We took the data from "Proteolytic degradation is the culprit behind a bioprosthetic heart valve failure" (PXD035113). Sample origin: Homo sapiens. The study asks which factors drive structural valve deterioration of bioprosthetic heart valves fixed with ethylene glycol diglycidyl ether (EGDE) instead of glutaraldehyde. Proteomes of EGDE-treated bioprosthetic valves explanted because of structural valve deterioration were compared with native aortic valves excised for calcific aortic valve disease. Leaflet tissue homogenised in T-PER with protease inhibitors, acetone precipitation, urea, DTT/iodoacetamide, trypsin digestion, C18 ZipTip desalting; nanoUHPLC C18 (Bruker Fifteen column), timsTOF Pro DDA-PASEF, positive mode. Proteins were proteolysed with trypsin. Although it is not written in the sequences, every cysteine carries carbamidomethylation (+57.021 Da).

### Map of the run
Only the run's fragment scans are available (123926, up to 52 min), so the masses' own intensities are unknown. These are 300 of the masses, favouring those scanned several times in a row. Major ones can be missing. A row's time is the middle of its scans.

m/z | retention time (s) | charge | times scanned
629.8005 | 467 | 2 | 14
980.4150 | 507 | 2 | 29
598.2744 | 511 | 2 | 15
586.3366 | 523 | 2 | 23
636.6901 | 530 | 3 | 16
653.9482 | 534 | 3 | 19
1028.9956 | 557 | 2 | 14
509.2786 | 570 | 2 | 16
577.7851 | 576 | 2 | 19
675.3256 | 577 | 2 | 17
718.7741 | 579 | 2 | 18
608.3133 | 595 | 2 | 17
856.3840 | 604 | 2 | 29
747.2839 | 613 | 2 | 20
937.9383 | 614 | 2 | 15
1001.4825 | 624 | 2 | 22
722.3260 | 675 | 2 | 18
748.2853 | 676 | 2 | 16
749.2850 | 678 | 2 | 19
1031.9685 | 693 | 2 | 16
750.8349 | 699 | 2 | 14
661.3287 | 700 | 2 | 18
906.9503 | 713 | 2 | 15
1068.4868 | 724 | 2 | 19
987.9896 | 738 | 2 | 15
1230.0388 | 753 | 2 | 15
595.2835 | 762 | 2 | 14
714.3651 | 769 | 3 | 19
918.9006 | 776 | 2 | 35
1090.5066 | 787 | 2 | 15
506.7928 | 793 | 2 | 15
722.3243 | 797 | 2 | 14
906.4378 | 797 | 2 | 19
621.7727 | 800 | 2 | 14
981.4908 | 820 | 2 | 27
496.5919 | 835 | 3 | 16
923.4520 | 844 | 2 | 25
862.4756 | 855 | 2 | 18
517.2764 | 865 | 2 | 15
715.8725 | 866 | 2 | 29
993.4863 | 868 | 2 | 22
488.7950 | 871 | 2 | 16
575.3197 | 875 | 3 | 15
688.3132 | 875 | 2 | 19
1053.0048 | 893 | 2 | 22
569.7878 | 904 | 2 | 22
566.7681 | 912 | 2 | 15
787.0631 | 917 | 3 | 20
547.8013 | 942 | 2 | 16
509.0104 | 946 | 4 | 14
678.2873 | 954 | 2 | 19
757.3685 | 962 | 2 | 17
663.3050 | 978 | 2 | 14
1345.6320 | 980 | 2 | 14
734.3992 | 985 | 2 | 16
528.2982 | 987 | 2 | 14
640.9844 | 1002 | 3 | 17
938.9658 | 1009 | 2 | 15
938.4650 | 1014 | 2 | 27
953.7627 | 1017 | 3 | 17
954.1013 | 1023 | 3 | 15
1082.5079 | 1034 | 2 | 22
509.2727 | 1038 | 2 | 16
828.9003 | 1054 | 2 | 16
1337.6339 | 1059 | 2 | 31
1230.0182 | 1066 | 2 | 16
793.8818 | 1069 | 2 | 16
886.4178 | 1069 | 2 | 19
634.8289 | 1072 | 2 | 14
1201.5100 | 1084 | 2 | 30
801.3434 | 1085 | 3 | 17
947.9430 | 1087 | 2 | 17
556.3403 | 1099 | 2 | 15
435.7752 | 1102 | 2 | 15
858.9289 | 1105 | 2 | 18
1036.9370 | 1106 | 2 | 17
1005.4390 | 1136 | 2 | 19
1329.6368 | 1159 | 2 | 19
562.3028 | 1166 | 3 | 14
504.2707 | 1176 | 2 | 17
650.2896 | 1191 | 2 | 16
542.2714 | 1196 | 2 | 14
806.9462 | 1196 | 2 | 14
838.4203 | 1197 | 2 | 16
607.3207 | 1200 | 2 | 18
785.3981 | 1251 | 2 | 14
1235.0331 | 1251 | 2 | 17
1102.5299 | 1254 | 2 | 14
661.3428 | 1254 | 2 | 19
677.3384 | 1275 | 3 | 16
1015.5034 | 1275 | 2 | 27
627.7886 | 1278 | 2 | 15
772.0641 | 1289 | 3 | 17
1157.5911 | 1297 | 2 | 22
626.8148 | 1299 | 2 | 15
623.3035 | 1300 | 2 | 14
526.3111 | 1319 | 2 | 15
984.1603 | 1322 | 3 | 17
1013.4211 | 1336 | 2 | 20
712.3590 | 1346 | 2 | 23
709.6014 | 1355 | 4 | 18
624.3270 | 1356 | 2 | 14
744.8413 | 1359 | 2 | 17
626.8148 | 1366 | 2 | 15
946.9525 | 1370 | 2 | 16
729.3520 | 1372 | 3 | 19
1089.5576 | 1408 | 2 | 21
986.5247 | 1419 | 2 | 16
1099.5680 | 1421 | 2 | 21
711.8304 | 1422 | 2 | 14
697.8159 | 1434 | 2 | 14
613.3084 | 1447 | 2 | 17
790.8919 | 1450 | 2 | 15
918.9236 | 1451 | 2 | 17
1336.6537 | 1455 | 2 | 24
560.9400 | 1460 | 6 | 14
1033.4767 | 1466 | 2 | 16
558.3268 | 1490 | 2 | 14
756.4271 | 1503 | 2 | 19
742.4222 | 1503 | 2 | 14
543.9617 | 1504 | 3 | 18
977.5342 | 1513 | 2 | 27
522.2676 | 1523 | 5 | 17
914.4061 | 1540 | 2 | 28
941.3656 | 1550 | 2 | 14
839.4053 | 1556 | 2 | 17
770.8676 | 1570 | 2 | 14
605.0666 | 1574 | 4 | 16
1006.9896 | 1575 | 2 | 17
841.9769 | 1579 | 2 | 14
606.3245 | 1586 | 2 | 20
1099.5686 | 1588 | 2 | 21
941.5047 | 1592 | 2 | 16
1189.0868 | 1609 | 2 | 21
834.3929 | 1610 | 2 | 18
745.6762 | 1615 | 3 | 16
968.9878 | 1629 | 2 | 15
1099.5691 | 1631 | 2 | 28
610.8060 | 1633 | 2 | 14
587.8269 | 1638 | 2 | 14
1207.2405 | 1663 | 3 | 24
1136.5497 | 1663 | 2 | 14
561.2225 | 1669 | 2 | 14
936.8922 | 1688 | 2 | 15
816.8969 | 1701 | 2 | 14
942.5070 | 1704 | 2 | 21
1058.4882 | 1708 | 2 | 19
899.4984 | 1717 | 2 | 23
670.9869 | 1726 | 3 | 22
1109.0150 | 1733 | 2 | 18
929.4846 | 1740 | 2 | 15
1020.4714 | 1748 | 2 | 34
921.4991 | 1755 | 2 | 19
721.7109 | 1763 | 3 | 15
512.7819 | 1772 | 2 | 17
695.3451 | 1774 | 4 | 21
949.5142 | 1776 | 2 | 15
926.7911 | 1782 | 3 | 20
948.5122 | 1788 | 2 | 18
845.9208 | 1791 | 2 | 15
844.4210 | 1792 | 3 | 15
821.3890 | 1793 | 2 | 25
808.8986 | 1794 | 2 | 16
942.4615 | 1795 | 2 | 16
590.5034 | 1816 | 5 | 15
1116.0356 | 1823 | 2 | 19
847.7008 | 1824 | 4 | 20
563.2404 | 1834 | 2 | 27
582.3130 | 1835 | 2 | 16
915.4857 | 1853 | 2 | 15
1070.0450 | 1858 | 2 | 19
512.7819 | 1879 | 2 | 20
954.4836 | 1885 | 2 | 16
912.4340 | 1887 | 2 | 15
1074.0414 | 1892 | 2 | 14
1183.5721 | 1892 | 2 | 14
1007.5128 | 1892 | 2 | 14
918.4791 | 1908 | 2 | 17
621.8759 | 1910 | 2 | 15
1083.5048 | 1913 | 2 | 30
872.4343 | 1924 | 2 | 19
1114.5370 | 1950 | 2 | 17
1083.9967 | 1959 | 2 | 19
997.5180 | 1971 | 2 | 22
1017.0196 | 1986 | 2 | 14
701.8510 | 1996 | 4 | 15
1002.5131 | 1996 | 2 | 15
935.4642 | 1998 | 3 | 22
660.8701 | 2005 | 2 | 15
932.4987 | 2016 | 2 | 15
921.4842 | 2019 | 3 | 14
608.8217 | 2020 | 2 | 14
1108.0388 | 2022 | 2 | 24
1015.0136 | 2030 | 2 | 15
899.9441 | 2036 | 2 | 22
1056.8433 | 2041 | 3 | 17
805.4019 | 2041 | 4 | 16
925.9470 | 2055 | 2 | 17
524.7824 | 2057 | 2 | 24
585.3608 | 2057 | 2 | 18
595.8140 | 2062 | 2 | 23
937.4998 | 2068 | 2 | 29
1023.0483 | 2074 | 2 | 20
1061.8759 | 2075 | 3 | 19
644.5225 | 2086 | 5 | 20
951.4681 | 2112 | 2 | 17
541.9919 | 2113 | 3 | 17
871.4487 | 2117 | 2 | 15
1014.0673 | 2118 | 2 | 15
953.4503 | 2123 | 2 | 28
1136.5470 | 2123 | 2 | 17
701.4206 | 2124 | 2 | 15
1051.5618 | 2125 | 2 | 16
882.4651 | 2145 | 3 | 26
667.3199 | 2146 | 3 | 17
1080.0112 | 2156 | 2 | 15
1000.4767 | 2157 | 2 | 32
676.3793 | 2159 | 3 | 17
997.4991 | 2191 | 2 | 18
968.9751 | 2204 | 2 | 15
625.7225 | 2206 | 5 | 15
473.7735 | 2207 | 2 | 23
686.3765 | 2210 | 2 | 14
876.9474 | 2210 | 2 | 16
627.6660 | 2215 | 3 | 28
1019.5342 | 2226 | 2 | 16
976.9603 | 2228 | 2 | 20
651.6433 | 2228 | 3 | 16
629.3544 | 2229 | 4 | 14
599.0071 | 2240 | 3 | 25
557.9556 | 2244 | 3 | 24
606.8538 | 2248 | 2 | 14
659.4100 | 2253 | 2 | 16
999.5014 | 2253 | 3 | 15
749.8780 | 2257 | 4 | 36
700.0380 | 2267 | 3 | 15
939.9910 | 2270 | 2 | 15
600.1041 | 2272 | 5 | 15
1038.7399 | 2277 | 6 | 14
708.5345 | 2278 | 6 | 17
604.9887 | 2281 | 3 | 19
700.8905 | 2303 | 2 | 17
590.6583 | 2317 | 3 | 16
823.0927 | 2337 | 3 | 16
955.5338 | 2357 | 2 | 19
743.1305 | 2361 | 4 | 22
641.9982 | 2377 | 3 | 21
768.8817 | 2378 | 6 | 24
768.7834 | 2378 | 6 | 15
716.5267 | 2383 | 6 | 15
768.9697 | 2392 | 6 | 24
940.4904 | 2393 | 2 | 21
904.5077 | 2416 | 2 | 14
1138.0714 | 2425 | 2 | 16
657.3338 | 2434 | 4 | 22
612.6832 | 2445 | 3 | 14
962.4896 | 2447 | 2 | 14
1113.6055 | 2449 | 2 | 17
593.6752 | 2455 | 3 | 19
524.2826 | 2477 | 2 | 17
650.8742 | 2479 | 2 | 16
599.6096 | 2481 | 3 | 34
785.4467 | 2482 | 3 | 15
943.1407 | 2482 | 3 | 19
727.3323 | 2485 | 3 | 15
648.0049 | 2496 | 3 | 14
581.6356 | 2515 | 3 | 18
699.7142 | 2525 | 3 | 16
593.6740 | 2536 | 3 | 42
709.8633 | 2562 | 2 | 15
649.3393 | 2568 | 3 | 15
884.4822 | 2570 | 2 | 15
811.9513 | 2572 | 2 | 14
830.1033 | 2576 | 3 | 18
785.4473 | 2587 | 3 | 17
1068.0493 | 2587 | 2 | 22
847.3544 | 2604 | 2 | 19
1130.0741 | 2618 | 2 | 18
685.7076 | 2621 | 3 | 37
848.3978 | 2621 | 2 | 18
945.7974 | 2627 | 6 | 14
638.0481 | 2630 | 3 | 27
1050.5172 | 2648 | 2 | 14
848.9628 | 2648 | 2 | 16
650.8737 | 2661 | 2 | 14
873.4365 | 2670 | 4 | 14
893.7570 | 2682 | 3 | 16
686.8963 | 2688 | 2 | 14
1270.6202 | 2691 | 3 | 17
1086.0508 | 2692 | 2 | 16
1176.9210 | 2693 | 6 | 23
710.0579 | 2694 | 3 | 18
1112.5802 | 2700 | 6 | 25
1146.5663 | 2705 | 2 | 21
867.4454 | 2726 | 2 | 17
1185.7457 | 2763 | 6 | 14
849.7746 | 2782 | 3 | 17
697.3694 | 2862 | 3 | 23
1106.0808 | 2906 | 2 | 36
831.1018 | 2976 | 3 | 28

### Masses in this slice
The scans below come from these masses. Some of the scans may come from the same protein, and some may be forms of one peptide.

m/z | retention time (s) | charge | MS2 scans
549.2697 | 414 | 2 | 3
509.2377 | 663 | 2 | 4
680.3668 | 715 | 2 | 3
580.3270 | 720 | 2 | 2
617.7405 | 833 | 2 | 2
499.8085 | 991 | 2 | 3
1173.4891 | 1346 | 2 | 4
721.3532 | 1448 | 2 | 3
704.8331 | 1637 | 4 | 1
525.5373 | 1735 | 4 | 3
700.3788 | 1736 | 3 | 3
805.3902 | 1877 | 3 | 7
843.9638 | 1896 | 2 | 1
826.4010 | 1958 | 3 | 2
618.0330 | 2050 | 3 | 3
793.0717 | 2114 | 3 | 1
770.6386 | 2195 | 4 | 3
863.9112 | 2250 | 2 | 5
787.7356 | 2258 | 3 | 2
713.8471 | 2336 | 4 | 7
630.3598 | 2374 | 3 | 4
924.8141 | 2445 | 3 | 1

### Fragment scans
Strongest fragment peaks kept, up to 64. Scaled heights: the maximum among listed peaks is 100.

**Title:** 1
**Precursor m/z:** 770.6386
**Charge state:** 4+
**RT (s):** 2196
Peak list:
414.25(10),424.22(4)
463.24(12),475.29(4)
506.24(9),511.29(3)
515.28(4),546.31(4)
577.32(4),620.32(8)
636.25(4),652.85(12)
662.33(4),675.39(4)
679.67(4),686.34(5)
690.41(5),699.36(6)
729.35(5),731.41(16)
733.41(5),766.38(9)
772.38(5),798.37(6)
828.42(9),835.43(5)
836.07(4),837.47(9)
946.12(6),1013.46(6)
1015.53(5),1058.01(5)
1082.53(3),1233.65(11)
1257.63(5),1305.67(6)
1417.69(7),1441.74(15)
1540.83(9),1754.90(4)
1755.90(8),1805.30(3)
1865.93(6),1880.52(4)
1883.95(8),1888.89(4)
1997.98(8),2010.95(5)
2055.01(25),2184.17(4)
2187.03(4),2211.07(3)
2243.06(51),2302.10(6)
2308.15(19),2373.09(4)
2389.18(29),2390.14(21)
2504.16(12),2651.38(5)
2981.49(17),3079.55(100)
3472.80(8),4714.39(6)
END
Fragment annotation:
- y4, 475.29
- y7 +GQA, 731.41
- y9 +FH, 1015.53
- y11 +AF, 1233.65
- y12²⁺ +A, 652.85
- y13 +H, 1441.74
- y14 +V, 1540.83
- y15²⁺ +D, 828.42
- y16 +V, 1754.90
- y17 +E, 1883.95
- y18 +N, 1997.98
- y19 +G, 2055.01
- y20³⁺ +M, 729.35
- y21 +G, 2243.06
- y22 +F, 2390.14
- b3 +VKW, 414.25
- b4 +Y, 577.32
- b5 +L, 690.41
- b6 +F, 837.47
- y17-H2O, 1865.93
- y22-NH3, 2373.09
- y25-H2O²⁺, 1417.69
- prec-NH3⁴⁺, 766.38
- int WYL, 463.24
- y16 13C, 1755.90
Call: VKWYLFGMGNEVDVHAAFFHGQALTNK (99%)

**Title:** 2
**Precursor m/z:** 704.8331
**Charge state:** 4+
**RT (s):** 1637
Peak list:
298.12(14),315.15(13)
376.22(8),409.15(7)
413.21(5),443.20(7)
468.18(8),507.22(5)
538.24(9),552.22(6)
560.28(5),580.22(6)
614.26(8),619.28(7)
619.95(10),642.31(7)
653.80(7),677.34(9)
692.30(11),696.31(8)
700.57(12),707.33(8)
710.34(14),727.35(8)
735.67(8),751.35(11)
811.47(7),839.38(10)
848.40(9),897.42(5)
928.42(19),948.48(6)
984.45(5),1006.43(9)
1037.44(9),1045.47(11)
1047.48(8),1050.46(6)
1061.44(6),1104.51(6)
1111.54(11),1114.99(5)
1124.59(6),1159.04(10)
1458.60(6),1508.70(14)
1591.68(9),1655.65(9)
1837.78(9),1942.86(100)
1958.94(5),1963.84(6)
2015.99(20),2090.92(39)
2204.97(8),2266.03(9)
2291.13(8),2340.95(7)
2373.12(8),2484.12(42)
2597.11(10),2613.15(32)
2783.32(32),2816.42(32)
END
Fragment annotation:
- y3 +TQK, 376.22
- y15²⁺, 928.42
- y15³⁺, 619.28
- y16 +S, 1942.86
- y17²⁺ +F, 1045.47
- y19²⁺ +NI, 1159.04
- b2 +WQ, 315.15
- b3 +Q, 443.20
- b5 +GN, 614.26
- b6 +I, 727.35
- y21-H2O, 2484.12
- y22-NH3, 2613.15
- b2-NH3, 298.12
- b6-NH3, 710.34
- prec-NH3⁴⁺, 700.57
- int QGNI, 413.21
Call: WQQGNIFSCS(-h2o)VM(ox)HEALHNRFTQK (15%); WQQGNIFSCSVM(ox)HE(-h2o)ALHNRFTQK (10%); WQQGNIFSCSVM(ox)HEALHNRFT(-h2o)QK (5%)
Positional isomers that this scan does not fully resolve.

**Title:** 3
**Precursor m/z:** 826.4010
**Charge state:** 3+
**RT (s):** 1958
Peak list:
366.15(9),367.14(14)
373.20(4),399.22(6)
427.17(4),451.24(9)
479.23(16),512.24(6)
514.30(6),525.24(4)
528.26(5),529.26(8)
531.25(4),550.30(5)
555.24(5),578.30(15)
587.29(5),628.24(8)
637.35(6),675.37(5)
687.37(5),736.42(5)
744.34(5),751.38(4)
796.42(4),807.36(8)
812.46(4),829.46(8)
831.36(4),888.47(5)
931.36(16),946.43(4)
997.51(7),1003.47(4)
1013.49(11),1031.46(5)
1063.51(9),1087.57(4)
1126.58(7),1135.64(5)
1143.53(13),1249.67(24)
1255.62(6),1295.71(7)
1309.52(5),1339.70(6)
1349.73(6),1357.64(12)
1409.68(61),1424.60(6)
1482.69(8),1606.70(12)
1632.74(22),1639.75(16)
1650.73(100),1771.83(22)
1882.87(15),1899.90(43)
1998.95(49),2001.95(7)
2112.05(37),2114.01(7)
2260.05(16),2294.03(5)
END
Fragment annotation:
- y7, 931.36
- y9 +LV, 1143.53
- y15, 1771.83
- y16 +Q, 1899.90
- y17 +V, 1998.95
- y18 +I, 2112.05
- b3 +FAM(ox), 366.15
- b4 +I, 479.23
- b5 +V, 578.30
- y16-NH3, 1882.87
- b9-H2O, 1003.47
- a4, 451.24
Call: FAM(ox)IVQGEEVTLLVNCEEHSR (90%)

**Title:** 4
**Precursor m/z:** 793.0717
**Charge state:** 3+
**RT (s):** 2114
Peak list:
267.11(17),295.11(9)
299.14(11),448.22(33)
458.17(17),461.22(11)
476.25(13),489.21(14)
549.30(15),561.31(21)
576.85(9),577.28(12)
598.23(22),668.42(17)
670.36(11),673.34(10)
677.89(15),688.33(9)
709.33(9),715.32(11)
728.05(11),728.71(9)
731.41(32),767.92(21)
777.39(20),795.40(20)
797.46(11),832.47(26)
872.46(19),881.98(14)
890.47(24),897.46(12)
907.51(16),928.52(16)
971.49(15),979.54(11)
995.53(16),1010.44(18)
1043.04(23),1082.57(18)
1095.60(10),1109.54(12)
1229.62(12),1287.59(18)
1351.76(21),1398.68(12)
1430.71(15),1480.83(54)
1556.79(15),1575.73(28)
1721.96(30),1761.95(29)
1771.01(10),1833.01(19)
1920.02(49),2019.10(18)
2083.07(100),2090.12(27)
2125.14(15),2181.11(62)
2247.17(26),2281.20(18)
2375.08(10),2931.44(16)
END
Fragment annotation:
- y4, 448.22
- y5 +I, 561.31
- y7 +GL, 731.41
- y8 +T, 832.47
- y9 +F, 979.54
- y16, 1761.95
- y17 +A, 1833.01
- y18 +S, 1920.02
- y19 +Y, 2083.07
- b2 +MY, 295.11
- b3 +Y, 458.17
- b6 +SAV, 715.32
- b12, 1398.68
- y16-H2O²⁺, 872.46
- y19-CH4SO, 2019.10
- b5-H2O, 598.23
- b10-NH3²⁺, 577.28
- a2, 267.11
Call: MYYSAVEPTKDIFTGLIGPM(ox)K (90%)

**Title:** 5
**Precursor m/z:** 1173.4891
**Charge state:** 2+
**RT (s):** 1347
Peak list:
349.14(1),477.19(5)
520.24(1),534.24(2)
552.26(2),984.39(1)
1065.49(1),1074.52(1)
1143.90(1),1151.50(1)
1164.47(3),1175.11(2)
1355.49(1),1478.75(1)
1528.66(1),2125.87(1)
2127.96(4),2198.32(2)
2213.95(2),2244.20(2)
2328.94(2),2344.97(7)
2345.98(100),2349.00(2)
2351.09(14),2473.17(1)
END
Fragment annotation:
- y3 +ESN, 349.14
- y4 +Q, 477.19
- b5, 552.26
- b19, 2213.95
- b5-H2O, 534.24
- prec-H2O²⁺, 1164.47
- prec, 2345.98
Call: MFTTAPDQVDKEDEDFQESN (60%)

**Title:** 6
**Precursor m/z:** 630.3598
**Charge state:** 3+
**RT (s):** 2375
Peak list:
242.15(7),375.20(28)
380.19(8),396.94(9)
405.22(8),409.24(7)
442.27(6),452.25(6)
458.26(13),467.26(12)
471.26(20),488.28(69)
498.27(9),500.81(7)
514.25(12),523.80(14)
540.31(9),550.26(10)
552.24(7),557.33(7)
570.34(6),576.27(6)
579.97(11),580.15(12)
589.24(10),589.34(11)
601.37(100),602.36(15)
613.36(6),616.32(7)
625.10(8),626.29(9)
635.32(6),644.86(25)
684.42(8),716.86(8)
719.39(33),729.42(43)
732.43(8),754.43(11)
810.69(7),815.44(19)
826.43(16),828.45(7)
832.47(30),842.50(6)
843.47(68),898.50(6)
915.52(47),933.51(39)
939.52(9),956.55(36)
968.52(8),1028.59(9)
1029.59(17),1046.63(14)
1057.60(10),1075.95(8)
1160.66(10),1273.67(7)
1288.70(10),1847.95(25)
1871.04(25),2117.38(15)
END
Fragment annotation:
- y5, 601.37
- y6 +Q, 729.42
- y8 +RA, 956.55
- b8, 933.51
- b8²⁺, 467.26
- b10 +RA, 1160.66
- b11 +Q, 1288.70
- b11²⁺, 644.86
- b14²⁺ +NQV, 815.44
- y8-NH3, 939.52
- b8-H2O²⁺, 458.26
Call: LAQEYSKLRAQNQVLK (75%)

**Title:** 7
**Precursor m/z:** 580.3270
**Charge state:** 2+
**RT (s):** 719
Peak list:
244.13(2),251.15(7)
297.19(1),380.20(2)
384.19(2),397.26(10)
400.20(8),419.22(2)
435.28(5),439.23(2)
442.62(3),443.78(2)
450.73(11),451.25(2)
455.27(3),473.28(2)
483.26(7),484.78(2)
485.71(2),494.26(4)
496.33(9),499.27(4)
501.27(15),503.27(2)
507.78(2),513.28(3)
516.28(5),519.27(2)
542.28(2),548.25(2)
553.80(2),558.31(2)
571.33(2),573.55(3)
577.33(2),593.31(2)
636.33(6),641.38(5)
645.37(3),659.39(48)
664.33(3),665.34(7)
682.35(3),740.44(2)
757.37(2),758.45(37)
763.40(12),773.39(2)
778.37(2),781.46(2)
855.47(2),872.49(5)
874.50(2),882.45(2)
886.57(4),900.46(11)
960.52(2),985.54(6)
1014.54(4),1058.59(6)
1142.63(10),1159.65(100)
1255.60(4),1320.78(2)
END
Fragment annotation:
- y3 +HLK, 397.26
- y4 +V, 496.33
- y5 +Y, 659.39
- y6 +V, 758.45
- y7 +K, 886.57
- y7²⁺, 443.78
- y9 +GD, 1058.59
- b5, 501.27
- b6 +Y, 664.33
- b7 +V, 763.40
- b8 +H, 900.46
- b8²⁺, 450.73
- b4-H2O, 384.19
- b5-H2O, 483.26
- b8-H2O, 882.45
- a6, 636.33
- prec-H2O²⁺, 571.33
- prec, 1159.65
- int DK, 244.13
- int HL, 251.15
- int YVH, 400.20
- int VYVH, 499.27
- int YVHL, 513.28
Call: TGDKVYVHLK (99%)

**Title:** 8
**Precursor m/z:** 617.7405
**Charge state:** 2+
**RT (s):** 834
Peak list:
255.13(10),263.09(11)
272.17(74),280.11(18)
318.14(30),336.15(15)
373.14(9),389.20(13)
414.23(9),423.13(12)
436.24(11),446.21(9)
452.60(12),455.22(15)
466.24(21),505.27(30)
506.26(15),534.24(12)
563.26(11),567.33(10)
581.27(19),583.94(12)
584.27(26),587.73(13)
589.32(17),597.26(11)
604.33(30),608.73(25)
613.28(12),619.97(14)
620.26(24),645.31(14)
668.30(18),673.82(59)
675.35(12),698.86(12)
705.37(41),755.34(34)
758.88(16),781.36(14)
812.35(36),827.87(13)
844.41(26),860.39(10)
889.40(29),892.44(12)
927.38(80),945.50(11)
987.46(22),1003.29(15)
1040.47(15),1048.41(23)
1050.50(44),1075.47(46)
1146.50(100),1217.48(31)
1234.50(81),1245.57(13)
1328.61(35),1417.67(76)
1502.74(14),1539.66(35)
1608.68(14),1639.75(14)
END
Fragment annotation:
- y4, 466.24
- y5 +D, 581.27
- y6 +S, 668.30
- y7 +S, 755.34
- y8 +G, 812.35
- y9 +D, 927.38
- b3 +CFD, 423.13
- y5-H2O, 563.26
- a2, 280.11
- prec-H2O²⁺, 608.73
Call: CFDGSSDGFSR (99%)

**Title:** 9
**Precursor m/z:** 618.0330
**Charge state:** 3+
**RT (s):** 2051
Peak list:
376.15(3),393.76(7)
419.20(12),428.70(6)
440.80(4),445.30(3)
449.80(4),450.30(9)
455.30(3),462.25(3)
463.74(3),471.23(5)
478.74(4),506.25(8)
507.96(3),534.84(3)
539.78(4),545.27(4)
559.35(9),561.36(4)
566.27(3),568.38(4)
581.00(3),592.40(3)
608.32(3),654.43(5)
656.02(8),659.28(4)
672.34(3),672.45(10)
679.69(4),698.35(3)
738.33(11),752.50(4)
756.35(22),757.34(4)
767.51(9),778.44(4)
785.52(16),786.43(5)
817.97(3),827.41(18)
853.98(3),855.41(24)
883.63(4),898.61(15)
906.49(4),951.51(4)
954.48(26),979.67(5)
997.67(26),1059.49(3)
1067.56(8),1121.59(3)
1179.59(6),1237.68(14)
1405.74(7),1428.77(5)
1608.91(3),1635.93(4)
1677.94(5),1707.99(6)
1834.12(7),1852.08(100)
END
Fragment annotation:
- y5, 559.35
- y6 +L, 672.45
- y7 +L, 785.52
- y8 +L, 898.61
- y8²⁺, 449.80
- b8, 954.48
- b9 +L, 1067.56
- b15, 1677.94
- y6-H2O, 654.43
- y7-H2O, 767.51
- y8-H2O²⁺, 440.80
- prec, 1852.08
Call: (ac)-M(ox)LPPWTLGLLLLATVR (90%)

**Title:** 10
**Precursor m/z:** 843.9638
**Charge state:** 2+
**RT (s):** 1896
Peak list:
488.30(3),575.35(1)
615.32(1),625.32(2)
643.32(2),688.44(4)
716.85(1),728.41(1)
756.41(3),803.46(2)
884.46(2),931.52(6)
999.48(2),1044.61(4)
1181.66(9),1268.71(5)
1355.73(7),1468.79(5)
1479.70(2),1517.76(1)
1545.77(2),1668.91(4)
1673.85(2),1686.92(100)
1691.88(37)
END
Fragment annotation:
- y5, 575.35
- y6 +L, 688.44
- y7 +D, 803.46
- y8 +Q, 931.52
- y9 +L, 1044.61
- y10 +H, 1181.66
- y11 +S, 1268.71
- y12 +S, 1355.73
- y13 +L, 1468.79
- b6, 643.32
- b7 +L, 756.41
- b8 +Q, 884.46
- b9 +D, 999.48
- b6-H2O, 625.32
- a6, 615.32
- a7, 728.41
- prec, 1686.92
Call: AFLSSHLQDLSTIVR (99%)

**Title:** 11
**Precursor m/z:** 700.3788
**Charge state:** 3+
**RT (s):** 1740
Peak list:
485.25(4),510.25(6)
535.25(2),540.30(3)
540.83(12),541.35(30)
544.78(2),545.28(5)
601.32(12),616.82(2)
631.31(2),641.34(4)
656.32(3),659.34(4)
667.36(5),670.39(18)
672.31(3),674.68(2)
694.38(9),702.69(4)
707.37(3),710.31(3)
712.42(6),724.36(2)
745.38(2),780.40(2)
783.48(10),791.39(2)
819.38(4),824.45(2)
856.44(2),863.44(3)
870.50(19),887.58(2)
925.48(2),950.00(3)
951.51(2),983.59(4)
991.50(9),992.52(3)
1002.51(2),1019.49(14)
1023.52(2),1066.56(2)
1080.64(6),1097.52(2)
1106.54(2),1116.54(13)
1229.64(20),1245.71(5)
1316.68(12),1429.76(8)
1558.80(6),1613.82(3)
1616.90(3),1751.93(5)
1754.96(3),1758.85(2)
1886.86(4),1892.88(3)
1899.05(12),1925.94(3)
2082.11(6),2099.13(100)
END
Fragment annotation:
- y5, 541.35
- y6 +E, 670.39
- y7 +I, 783.48
- y8 +S, 870.50
- y9 +L, 983.59
- y10 +P, 1080.64
- y10²⁺, 540.83
- y16, 1751.93
- y17²⁺ +F, 950.00
- y18³⁺ +T, 667.36
- b4, 485.25
- b8, 856.44
- b9 +Y, 1019.49
- b9²⁺, 510.25
- b10 +P, 1116.54
- b11 +L, 1229.64
- b12 +S, 1316.68
- b13 +I, 1429.76
- b14 +E, 1558.80
- a9, 991.50
- prec-H2O³⁺, 694.38
- prec, 2099.13
- int PLSIE, 540.30
Call: VTFHN(deam)KGAYPLSIEPIGVR (90%)

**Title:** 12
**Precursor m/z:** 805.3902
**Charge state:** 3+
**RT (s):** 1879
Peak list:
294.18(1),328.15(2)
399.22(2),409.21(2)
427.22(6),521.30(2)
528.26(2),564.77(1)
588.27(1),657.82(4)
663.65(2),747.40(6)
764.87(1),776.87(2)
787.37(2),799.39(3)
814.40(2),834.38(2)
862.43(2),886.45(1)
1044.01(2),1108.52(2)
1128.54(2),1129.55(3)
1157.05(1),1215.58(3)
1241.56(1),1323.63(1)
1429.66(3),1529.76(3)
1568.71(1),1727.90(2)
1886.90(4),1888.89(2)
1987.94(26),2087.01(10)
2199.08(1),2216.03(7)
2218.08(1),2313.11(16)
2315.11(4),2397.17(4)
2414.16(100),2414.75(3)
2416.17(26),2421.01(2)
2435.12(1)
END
Fragment annotation:
- y2 +FK, 294.18
- y4 +VQ, 521.30
- y6 +PE, 747.40
- y7 +D, 862.43
- y9 +HE, 1128.54
- y9²⁺, 564.77
- y10 +S, 1215.58
- y11²⁺ +V, 657.82
- y12 +D, 1429.66
- y13²⁺ +V, 764.87
- y14²⁺ +V, 814.40
- y16 +CV, 1886.90
- y17 +T, 1987.94
- y18 +V, 2087.01
- y18²⁺, 1044.01
- y19 +E, 2216.03
- y19²⁺, 1108.52
- y20 +P, 2313.11
- y20²⁺, 1157.05
- b3 +TPE, 328.15
- b4 +V, 427.22
- b5 +T, 528.26
- b7 +CV, 787.37
- b8 +V, 886.45
- b14²⁺, 776.87
- b15²⁺ +D, 834.38
- b4-H2O, 409.21
- prec-H2O³⁺, 799.39
- prec, 2414.16
- y9 13C, 1129.55
Call: TPEVTCVVVDVSHEDPEVQFK (99%)

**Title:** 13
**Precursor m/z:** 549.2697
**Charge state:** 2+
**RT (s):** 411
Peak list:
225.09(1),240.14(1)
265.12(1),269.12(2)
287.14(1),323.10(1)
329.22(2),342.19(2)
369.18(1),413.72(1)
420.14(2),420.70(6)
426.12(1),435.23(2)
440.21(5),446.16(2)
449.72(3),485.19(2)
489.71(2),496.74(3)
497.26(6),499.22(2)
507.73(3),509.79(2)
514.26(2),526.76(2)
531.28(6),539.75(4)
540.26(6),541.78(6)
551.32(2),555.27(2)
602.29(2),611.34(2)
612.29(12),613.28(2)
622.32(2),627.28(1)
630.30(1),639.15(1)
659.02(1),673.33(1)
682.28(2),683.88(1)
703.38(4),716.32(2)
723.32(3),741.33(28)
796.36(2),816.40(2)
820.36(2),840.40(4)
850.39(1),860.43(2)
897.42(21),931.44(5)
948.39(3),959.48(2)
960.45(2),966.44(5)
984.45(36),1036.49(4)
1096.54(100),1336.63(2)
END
Fragment annotation:
- y4, 497.26
- y5 +D, 612.29
- y6 +E, 741.33
- y7 +V, 840.40
- y7²⁺, 420.70
- y8 +G, 897.42
- y9 +S, 984.45
- y6-H2O, 723.32
- y8-H2O²⁺, 440.21
- y9-H2O, 966.44
- b3-H2O, 240.14
- prec-H2O²⁺, 540.26
Call: LSGVEDGHQR (99%)

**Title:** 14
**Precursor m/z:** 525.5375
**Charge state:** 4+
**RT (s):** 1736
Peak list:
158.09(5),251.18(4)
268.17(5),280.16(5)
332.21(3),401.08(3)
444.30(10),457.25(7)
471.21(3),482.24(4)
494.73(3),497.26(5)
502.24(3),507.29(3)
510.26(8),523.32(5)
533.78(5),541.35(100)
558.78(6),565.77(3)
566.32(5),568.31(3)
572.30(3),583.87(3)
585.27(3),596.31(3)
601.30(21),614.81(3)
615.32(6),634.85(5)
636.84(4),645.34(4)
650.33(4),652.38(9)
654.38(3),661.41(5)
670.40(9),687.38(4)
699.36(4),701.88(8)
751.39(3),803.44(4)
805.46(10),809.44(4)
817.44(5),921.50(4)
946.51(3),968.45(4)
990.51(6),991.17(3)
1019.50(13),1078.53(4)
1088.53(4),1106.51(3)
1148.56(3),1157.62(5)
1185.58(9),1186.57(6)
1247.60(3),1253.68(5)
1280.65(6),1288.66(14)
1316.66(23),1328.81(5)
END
The same neutral mass as scan 11, in a different charge state and at about the same time. Recurring here: that scan's b9, b9²⁺, b12, y5 and y6.
Fragment annotation:
- y4, 444.30
- y5 +P, 541.35
- y6 +E, 670.40
- b9, 1019.50
- b9²⁺, 510.26
- b10²⁺ +P, 558.78
- b11²⁺ +L, 615.32
- b12 +S, 1316.66
- y1-NH3, 158.09
- y6-H2O, 652.38
- b12-NH3²⁺, 650.33
- int PIG, 268.17
Call: VTFHN(deam)KGAYPLSIEPIGVR (80%)

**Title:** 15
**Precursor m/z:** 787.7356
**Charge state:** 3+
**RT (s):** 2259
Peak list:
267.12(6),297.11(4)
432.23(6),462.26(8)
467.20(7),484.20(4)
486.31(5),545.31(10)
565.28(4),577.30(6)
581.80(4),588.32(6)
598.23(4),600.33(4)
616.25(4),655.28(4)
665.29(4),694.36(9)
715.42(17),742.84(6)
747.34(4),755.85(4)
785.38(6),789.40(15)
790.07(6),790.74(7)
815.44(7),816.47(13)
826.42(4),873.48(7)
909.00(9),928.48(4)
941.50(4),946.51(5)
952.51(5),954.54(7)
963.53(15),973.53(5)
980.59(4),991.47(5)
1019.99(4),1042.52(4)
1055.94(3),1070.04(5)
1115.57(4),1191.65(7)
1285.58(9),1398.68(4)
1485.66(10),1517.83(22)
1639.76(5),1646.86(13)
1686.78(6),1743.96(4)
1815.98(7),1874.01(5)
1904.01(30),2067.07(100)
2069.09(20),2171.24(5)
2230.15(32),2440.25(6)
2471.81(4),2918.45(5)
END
Against scan 4, this peptide measures about 16.01 Da lighter. Recurring here: scan 4's b12. Shifted by that mass: that scan's y5 to 545.31, y8 to 816.47, y9 to 963.53, y18 to 1904.01, y19 to 2067.07.
Fragment annotation:
- y4, 432.23
- y5 +I, 545.31
- y7 +GL, 715.42
- y8 +T, 816.47
- y9 +F, 963.53
- y11 +DI, 1191.65
- y14 +PTK, 1517.83
- y15 +E, 1646.86
- y16²⁺ +V, 873.48
- y17²⁺ +A, 909.00
- y18 +S, 1904.01
- y18²⁺, 952.51
- y19 +Y, 2067.07
- y20 +Y, 2230.15
- y20²⁺, 1115.57
- b5, 616.25
- b11, 1285.58
- b12 +I, 1398.68
- b19²⁺, 1042.52
- y9-NH3, 946.51
- y15-NH3²⁺, 815.44
- b5-H2O, 598.23
- b15-NH3, 1686.78
- a2, 267.12
Call: MYYSAVEPTKDIFTGLIGPMK (99%)

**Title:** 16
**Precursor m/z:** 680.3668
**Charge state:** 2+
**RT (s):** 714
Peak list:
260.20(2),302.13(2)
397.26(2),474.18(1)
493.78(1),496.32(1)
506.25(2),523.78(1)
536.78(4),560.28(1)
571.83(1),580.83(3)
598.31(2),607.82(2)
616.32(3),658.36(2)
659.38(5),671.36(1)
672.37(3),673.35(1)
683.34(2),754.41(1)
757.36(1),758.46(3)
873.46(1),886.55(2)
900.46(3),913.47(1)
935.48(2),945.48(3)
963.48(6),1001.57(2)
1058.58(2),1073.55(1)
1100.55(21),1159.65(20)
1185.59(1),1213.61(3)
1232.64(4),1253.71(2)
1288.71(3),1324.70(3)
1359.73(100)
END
Against scan 7, the neutral mass is about 200.08 Da heavier. The peaks in common include that scan's y3, y4, y5, y6, y7 and y9. Shifted by that mass: that scan's b7 to 963.48 (b9 here), b8 to 1100.55 (b10 here).
Fragment annotation:
- y2 +LK, 260.20
- y3 +H, 397.26
- y4 +V, 496.32
- y5 +Y, 659.38
- y6 +V, 758.46
- y7 +K, 886.55
- y8 +D, 1001.57
- y9 +G, 1058.58
- y10 +T, 1159.65
- y11 +E, 1288.71
- b3 +AET, 302.13
- b5 +GD, 474.18
- b9, 963.48
- b10 +H, 1100.55
- b11 +L, 1213.61
- b7-H2O, 683.34
- b9-H2O, 945.48
- b11-H2O²⁺, 598.31
- a9, 935.48
- prec-H2O²⁺, 671.36
- prec, 1359.73
Call: AETGDKVYVHLK (99%)

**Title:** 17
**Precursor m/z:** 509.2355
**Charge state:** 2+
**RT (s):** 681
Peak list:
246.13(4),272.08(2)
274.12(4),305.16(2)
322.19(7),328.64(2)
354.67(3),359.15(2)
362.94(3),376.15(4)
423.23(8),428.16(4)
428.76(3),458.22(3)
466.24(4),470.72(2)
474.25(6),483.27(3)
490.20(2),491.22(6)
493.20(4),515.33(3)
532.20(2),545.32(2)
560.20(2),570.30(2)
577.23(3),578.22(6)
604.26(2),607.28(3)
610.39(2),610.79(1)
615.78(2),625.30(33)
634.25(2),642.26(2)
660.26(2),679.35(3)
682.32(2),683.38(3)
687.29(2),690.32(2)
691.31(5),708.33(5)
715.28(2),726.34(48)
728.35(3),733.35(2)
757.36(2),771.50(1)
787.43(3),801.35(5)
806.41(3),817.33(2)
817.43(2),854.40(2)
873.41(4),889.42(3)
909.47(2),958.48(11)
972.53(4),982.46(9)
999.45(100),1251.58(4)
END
Fragment annotation:
- y2 +FR, 322.19
- y3 +T, 423.23
- y5 +DS, 625.30
- y6 +T, 726.34
- y7 +Y, 889.42
- y2-NH3, 305.16
- y5-H2O, 607.28
- y6-H2O, 708.33
- y6-H2O²⁺, 354.67
- b2-H2O, 274.12
- b3-NH3, 376.15
- b4-H2O, 490.20
- b5-H2O, 577.23
- b5-NH3, 578.22
Call: QYTDSTFR (99%)

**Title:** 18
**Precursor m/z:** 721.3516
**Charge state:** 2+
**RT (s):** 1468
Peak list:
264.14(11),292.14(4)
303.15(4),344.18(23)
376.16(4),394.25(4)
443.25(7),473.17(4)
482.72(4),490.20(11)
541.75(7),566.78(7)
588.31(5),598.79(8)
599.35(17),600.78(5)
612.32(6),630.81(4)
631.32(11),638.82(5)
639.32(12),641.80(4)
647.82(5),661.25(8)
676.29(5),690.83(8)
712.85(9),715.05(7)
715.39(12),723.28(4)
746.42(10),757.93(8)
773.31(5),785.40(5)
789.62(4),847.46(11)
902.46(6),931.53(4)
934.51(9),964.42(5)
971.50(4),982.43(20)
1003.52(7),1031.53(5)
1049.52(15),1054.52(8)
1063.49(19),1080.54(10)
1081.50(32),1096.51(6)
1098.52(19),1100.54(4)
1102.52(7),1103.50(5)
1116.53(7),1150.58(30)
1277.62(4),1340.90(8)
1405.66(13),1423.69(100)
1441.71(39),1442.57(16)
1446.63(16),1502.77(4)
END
Against scan 17, this peptide measures about 424.23 Da heavier. Shifted by that mass: scan 17's y2 to 746.42 (y6 here), y3 to 847.46 (y7 here), y5 to 1049.52 (y9 here), y6 to 1150.58 (y10 here).
Fragment annotation:
- y3 +PVE, 344.18
- y4 +V, 443.25
- y5 +R, 599.35
- y6 +F, 746.42
- y7 +T, 847.46
- y8 +S, 934.51
- y9 +D, 1049.52
- y10 +T, 1150.58
- b2 +QY, 292.14
- b9, 1098.52
- b11²⁺ +PV, 647.82
- y9-H2O, 1031.53
- y10-H2O²⁺, 566.78
- b4-H2O, 490.20
- b8-NH3, 982.43
- b9-NH3, 1081.50
- b11-NH3, 1277.62
- b11-H2O²⁺, 638.82
- b11-NH3²⁺, 639.32
- a2, 264.14
- prec-NH3²⁺, 712.85
Call: QYTDSTFRVPVE (99%)

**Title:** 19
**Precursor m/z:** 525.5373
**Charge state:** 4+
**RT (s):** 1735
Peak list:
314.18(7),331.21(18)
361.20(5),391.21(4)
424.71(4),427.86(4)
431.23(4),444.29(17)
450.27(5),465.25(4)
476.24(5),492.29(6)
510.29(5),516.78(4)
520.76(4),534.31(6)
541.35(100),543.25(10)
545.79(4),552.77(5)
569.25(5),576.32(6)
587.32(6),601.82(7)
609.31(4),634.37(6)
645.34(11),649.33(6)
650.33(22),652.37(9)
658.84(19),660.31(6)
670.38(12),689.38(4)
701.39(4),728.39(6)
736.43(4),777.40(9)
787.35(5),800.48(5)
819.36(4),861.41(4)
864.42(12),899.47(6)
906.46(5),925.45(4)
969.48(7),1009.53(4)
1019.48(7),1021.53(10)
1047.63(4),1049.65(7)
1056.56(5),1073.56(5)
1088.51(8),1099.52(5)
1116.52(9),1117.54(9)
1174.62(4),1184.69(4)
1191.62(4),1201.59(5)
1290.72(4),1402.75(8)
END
Same neutral mass as scan 11, at another charge and at about the same time. The peaks in common include that scan's b9, y5 and y6.
Fragment annotation:
- y3 +GVR, 331.21
- y4 +I, 444.29
- y5 +P, 541.35
- y6 +E, 670.38
- b6, 728.39
- b9 +GAY, 1019.48
- b12²⁺ +PLS, 658.84
- b17³⁺, 609.31
- y3-NH3, 314.18
- y6-H2O, 652.37
- b10-NH3, 1099.52
- b12-NH3²⁺, 650.33
Call: VTFHN(deam)KGAYPLSIEPIGVR (75%)

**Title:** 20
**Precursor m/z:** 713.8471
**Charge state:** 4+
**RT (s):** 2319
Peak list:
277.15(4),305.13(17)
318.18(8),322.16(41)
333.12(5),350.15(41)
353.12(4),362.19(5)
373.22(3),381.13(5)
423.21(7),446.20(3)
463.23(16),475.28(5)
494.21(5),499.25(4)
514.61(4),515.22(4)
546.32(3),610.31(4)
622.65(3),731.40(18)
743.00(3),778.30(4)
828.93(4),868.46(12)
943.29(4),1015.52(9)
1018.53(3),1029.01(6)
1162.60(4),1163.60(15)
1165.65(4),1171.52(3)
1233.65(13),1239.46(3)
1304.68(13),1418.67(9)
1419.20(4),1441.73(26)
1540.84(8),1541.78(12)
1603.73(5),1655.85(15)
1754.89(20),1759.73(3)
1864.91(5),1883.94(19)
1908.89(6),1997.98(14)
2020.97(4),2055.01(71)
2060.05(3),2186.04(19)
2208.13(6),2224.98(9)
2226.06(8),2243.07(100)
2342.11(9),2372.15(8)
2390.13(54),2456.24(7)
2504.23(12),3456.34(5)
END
Compared with scan 1, the neutral mass is about 227.17 Da lighter. Shared peaks include scan 1's y11, y13, y16, y17, y18, y19, y21 and y22. Shifted by that mass: scan 1's b4 to 350.15 (b2 here), b5 to 463.23 (b3 here), b6 to 610.31 (b4 here).
Fragment annotation:
- y4, 475.28
- y5 +A, 546.32
- y7 +GQ, 731.40
- y8 +H, 868.46
- y9 +F, 1015.52
- y10 +F, 1162.60
- y11 +A, 1233.65
- y12 +A, 1304.68
- y13 +H, 1441.73
- y15 +DV, 1655.85
- y16 +V, 1754.89
- y17 +E, 1883.94
- y18 +N, 1997.98
- y19 +G, 2055.01
- y20 +M, 2186.04
- y21 +G, 2243.07
- y22 +F, 2390.13
- b2 +WY, 350.15
- b3 +L, 463.23
- b4 +F, 610.31
- y21-NH3, 2226.06
- y22-H2O, 2372.15
- a2, 322.16
- int LFG, 318.18
Call: WYLFGMGNEVDVHAAFFHGQALTNK (99%)

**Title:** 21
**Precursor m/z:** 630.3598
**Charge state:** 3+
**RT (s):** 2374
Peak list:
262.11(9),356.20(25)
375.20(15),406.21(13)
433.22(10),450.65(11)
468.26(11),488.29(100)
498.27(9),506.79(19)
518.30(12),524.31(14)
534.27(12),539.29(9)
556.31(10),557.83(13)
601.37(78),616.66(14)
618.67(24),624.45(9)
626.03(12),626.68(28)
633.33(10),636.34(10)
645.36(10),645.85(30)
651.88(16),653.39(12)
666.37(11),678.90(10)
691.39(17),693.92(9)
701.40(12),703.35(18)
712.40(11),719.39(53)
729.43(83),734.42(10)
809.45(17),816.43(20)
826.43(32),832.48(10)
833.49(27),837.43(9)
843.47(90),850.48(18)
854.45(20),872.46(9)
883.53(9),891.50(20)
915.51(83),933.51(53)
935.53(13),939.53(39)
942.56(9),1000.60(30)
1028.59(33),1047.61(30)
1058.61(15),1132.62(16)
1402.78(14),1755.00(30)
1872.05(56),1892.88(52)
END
Fragment annotation:
- y5, 601.37
- y6 +Q, 729.43
- b8, 933.51
- y6-NH3, 712.40
- y8-NH3, 939.53
- b8-H2O, 915.51
- b11-NH3²⁺, 636.34
- int RAQ, 356.20
Call: LAQEYSKLRAQNQVLK (60%)

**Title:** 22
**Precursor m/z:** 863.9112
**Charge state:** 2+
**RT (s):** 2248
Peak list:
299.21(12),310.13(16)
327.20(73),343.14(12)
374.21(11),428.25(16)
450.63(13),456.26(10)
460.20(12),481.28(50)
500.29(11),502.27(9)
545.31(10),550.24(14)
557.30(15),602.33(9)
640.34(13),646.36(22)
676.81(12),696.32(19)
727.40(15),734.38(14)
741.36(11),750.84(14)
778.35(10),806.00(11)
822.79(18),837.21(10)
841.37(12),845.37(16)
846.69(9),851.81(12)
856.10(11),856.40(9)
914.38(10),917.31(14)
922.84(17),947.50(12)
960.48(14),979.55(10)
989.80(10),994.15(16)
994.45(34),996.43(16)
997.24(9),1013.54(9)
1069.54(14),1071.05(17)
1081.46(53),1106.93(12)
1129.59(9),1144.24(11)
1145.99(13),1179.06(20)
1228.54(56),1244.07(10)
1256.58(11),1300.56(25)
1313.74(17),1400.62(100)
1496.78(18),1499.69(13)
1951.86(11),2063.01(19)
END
Fragment annotation:
- y8, 994.45
- y9 +S, 1081.46
- y10 +F, 1228.54
- y12 +TA, 1400.62
- y13 +V, 1499.69
- b3 +NLV, 327.20
- b4 +T, 428.25
- b6 +AF, 646.36
- y4-NH3, 502.27
- b5-H2O, 481.28
- a3, 299.21
Call: NLVTAFSNMDDMLQK (90%)

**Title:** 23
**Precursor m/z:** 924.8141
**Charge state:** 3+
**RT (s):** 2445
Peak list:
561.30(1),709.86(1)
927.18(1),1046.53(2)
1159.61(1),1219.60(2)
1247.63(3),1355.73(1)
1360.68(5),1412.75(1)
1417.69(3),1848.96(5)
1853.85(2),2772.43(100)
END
Fragment annotation:
- y5, 561.30
- y9, 1046.53
- y10 +I, 1159.61
- y12 +PV, 1355.73
- y13 +G, 1412.75
- b12, 1360.68
- prec, 2772.43
Call: ERGPEEEHLGILGPVIWAEVGDTIR (60%)

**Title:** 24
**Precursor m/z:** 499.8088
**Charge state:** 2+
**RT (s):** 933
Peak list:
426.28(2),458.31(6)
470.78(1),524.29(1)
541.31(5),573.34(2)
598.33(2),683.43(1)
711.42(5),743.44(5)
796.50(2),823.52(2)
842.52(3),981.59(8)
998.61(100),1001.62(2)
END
Fragment annotation:
- y4, 458.31
- y5 +N(deam), 573.34
- y7 +AV, 743.44
- b4, 426.28
- b5 +N(deam), 541.31
- b6 +G, 598.33
- b7 +L, 711.42
- b5-NH3, 524.29
- prec, 998.61
Call: RVAVN(deam)GLLR (99%)

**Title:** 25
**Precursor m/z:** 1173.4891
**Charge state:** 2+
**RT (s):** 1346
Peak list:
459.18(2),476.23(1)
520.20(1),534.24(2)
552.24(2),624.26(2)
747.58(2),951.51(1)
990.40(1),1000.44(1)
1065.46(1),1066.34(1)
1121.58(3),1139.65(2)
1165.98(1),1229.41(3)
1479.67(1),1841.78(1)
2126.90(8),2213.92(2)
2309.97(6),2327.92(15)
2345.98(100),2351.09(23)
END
Fragment annotation:
- y5, 624.26
- b5, 552.24
- b18, 2126.90
- b19 +S, 2213.92
- y4-H2O, 459.18
- b5-H2O, 534.24
- b17-H2O²⁺, 990.40
- prec, 2345.98
Call: MFTTAPDQVDKEDEDFQESN (60%)

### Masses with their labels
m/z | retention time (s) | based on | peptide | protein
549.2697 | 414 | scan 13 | LSGVEDGHQR | COL15A1
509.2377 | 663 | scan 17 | QYTDSTFR | CP
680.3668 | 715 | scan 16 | AETGDKVYVHLK | CP
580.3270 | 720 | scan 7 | TGDKVYVHLK | CP
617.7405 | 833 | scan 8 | CFDGSSDGFSR | CILP2
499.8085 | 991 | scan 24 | RVAVN(deam)GLLR | CILP2
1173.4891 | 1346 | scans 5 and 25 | MFTTAPDQVDKEDEDFQESN (uncertain) | CP, if the peptide is right
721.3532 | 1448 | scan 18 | QYTDSTFRVPVE | CP
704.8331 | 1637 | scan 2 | WQQGNIFSCS(-h2o)VM(ox)HEALHNRFTQK (only a guess) | IGHG3, if the peptide is right
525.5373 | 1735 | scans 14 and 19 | VTFHN(deam)KGAYPLSIEPIGVR (uncertain) | CP, if the peptide is right
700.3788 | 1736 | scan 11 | VTFHN(deam)KGAYPLSIEPIGVR | CP
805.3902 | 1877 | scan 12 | TPEVTCVVVDVSHEDPEVQFK | IGHG3
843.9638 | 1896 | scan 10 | AFLSSHLQDLSTIVR | COL15A1
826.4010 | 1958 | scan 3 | FAM(ox)IVQGEEVTLLVNCEEHSR | COL15A1
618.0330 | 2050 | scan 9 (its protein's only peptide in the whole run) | (ac)-M(ox)LPPWTLGLLLLATVR | PNLIPRP2 (rests on one peptide)
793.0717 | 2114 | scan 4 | MYYSAVEPTKDIFTGLIGPM(ox)K | CP
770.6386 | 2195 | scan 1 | VKWYLFGMGNEVDVHAAFFHGQALTNK | CP
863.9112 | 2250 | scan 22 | NLVTAFSNMDDMLQK | COL15A1
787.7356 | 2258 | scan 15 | MYYSAVEPTKDIFTGLIGPMK | CP
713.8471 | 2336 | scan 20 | WYLFGMGNEVDVHAAFFHGQALTNK | CP
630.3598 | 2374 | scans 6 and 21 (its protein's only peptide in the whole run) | LAQEYSKLRAQNQVLK (uncertain) | PPP1R21, if the peptide is right (rests on one peptide)
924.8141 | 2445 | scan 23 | ERGPEEEHLGILGPVIWAEVGDTIR (uncertain) | CP, if the peptide is right

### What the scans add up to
- Scans 1, 4, 7, 11, 15, 16, 17, 18 and 20: 8 peptides of Ceruloplasmin (CP, P00450). These scans cover residues 99-110, 281-307, 463-481, 538-558 and 786-797 of its 1065 residues. Scans 5, 14, 19, 23 and 25 may belong here too.
- Scans 3, 10, 13 and 22: 4 peptides of Collagen alpha-1(XV) chain (COL15A1, P39059). These scans cover residues 124-133, 164-184, 1133-1147 and 1252-1266 of its 1388 residues.
- Scans 8 and 24: 2 peptides of Cartilage intermediate layer protein 2 (CILP2, Q8IUL8). These scans cover residues 1020-1028 and 1080-1090 of its 1156 residues.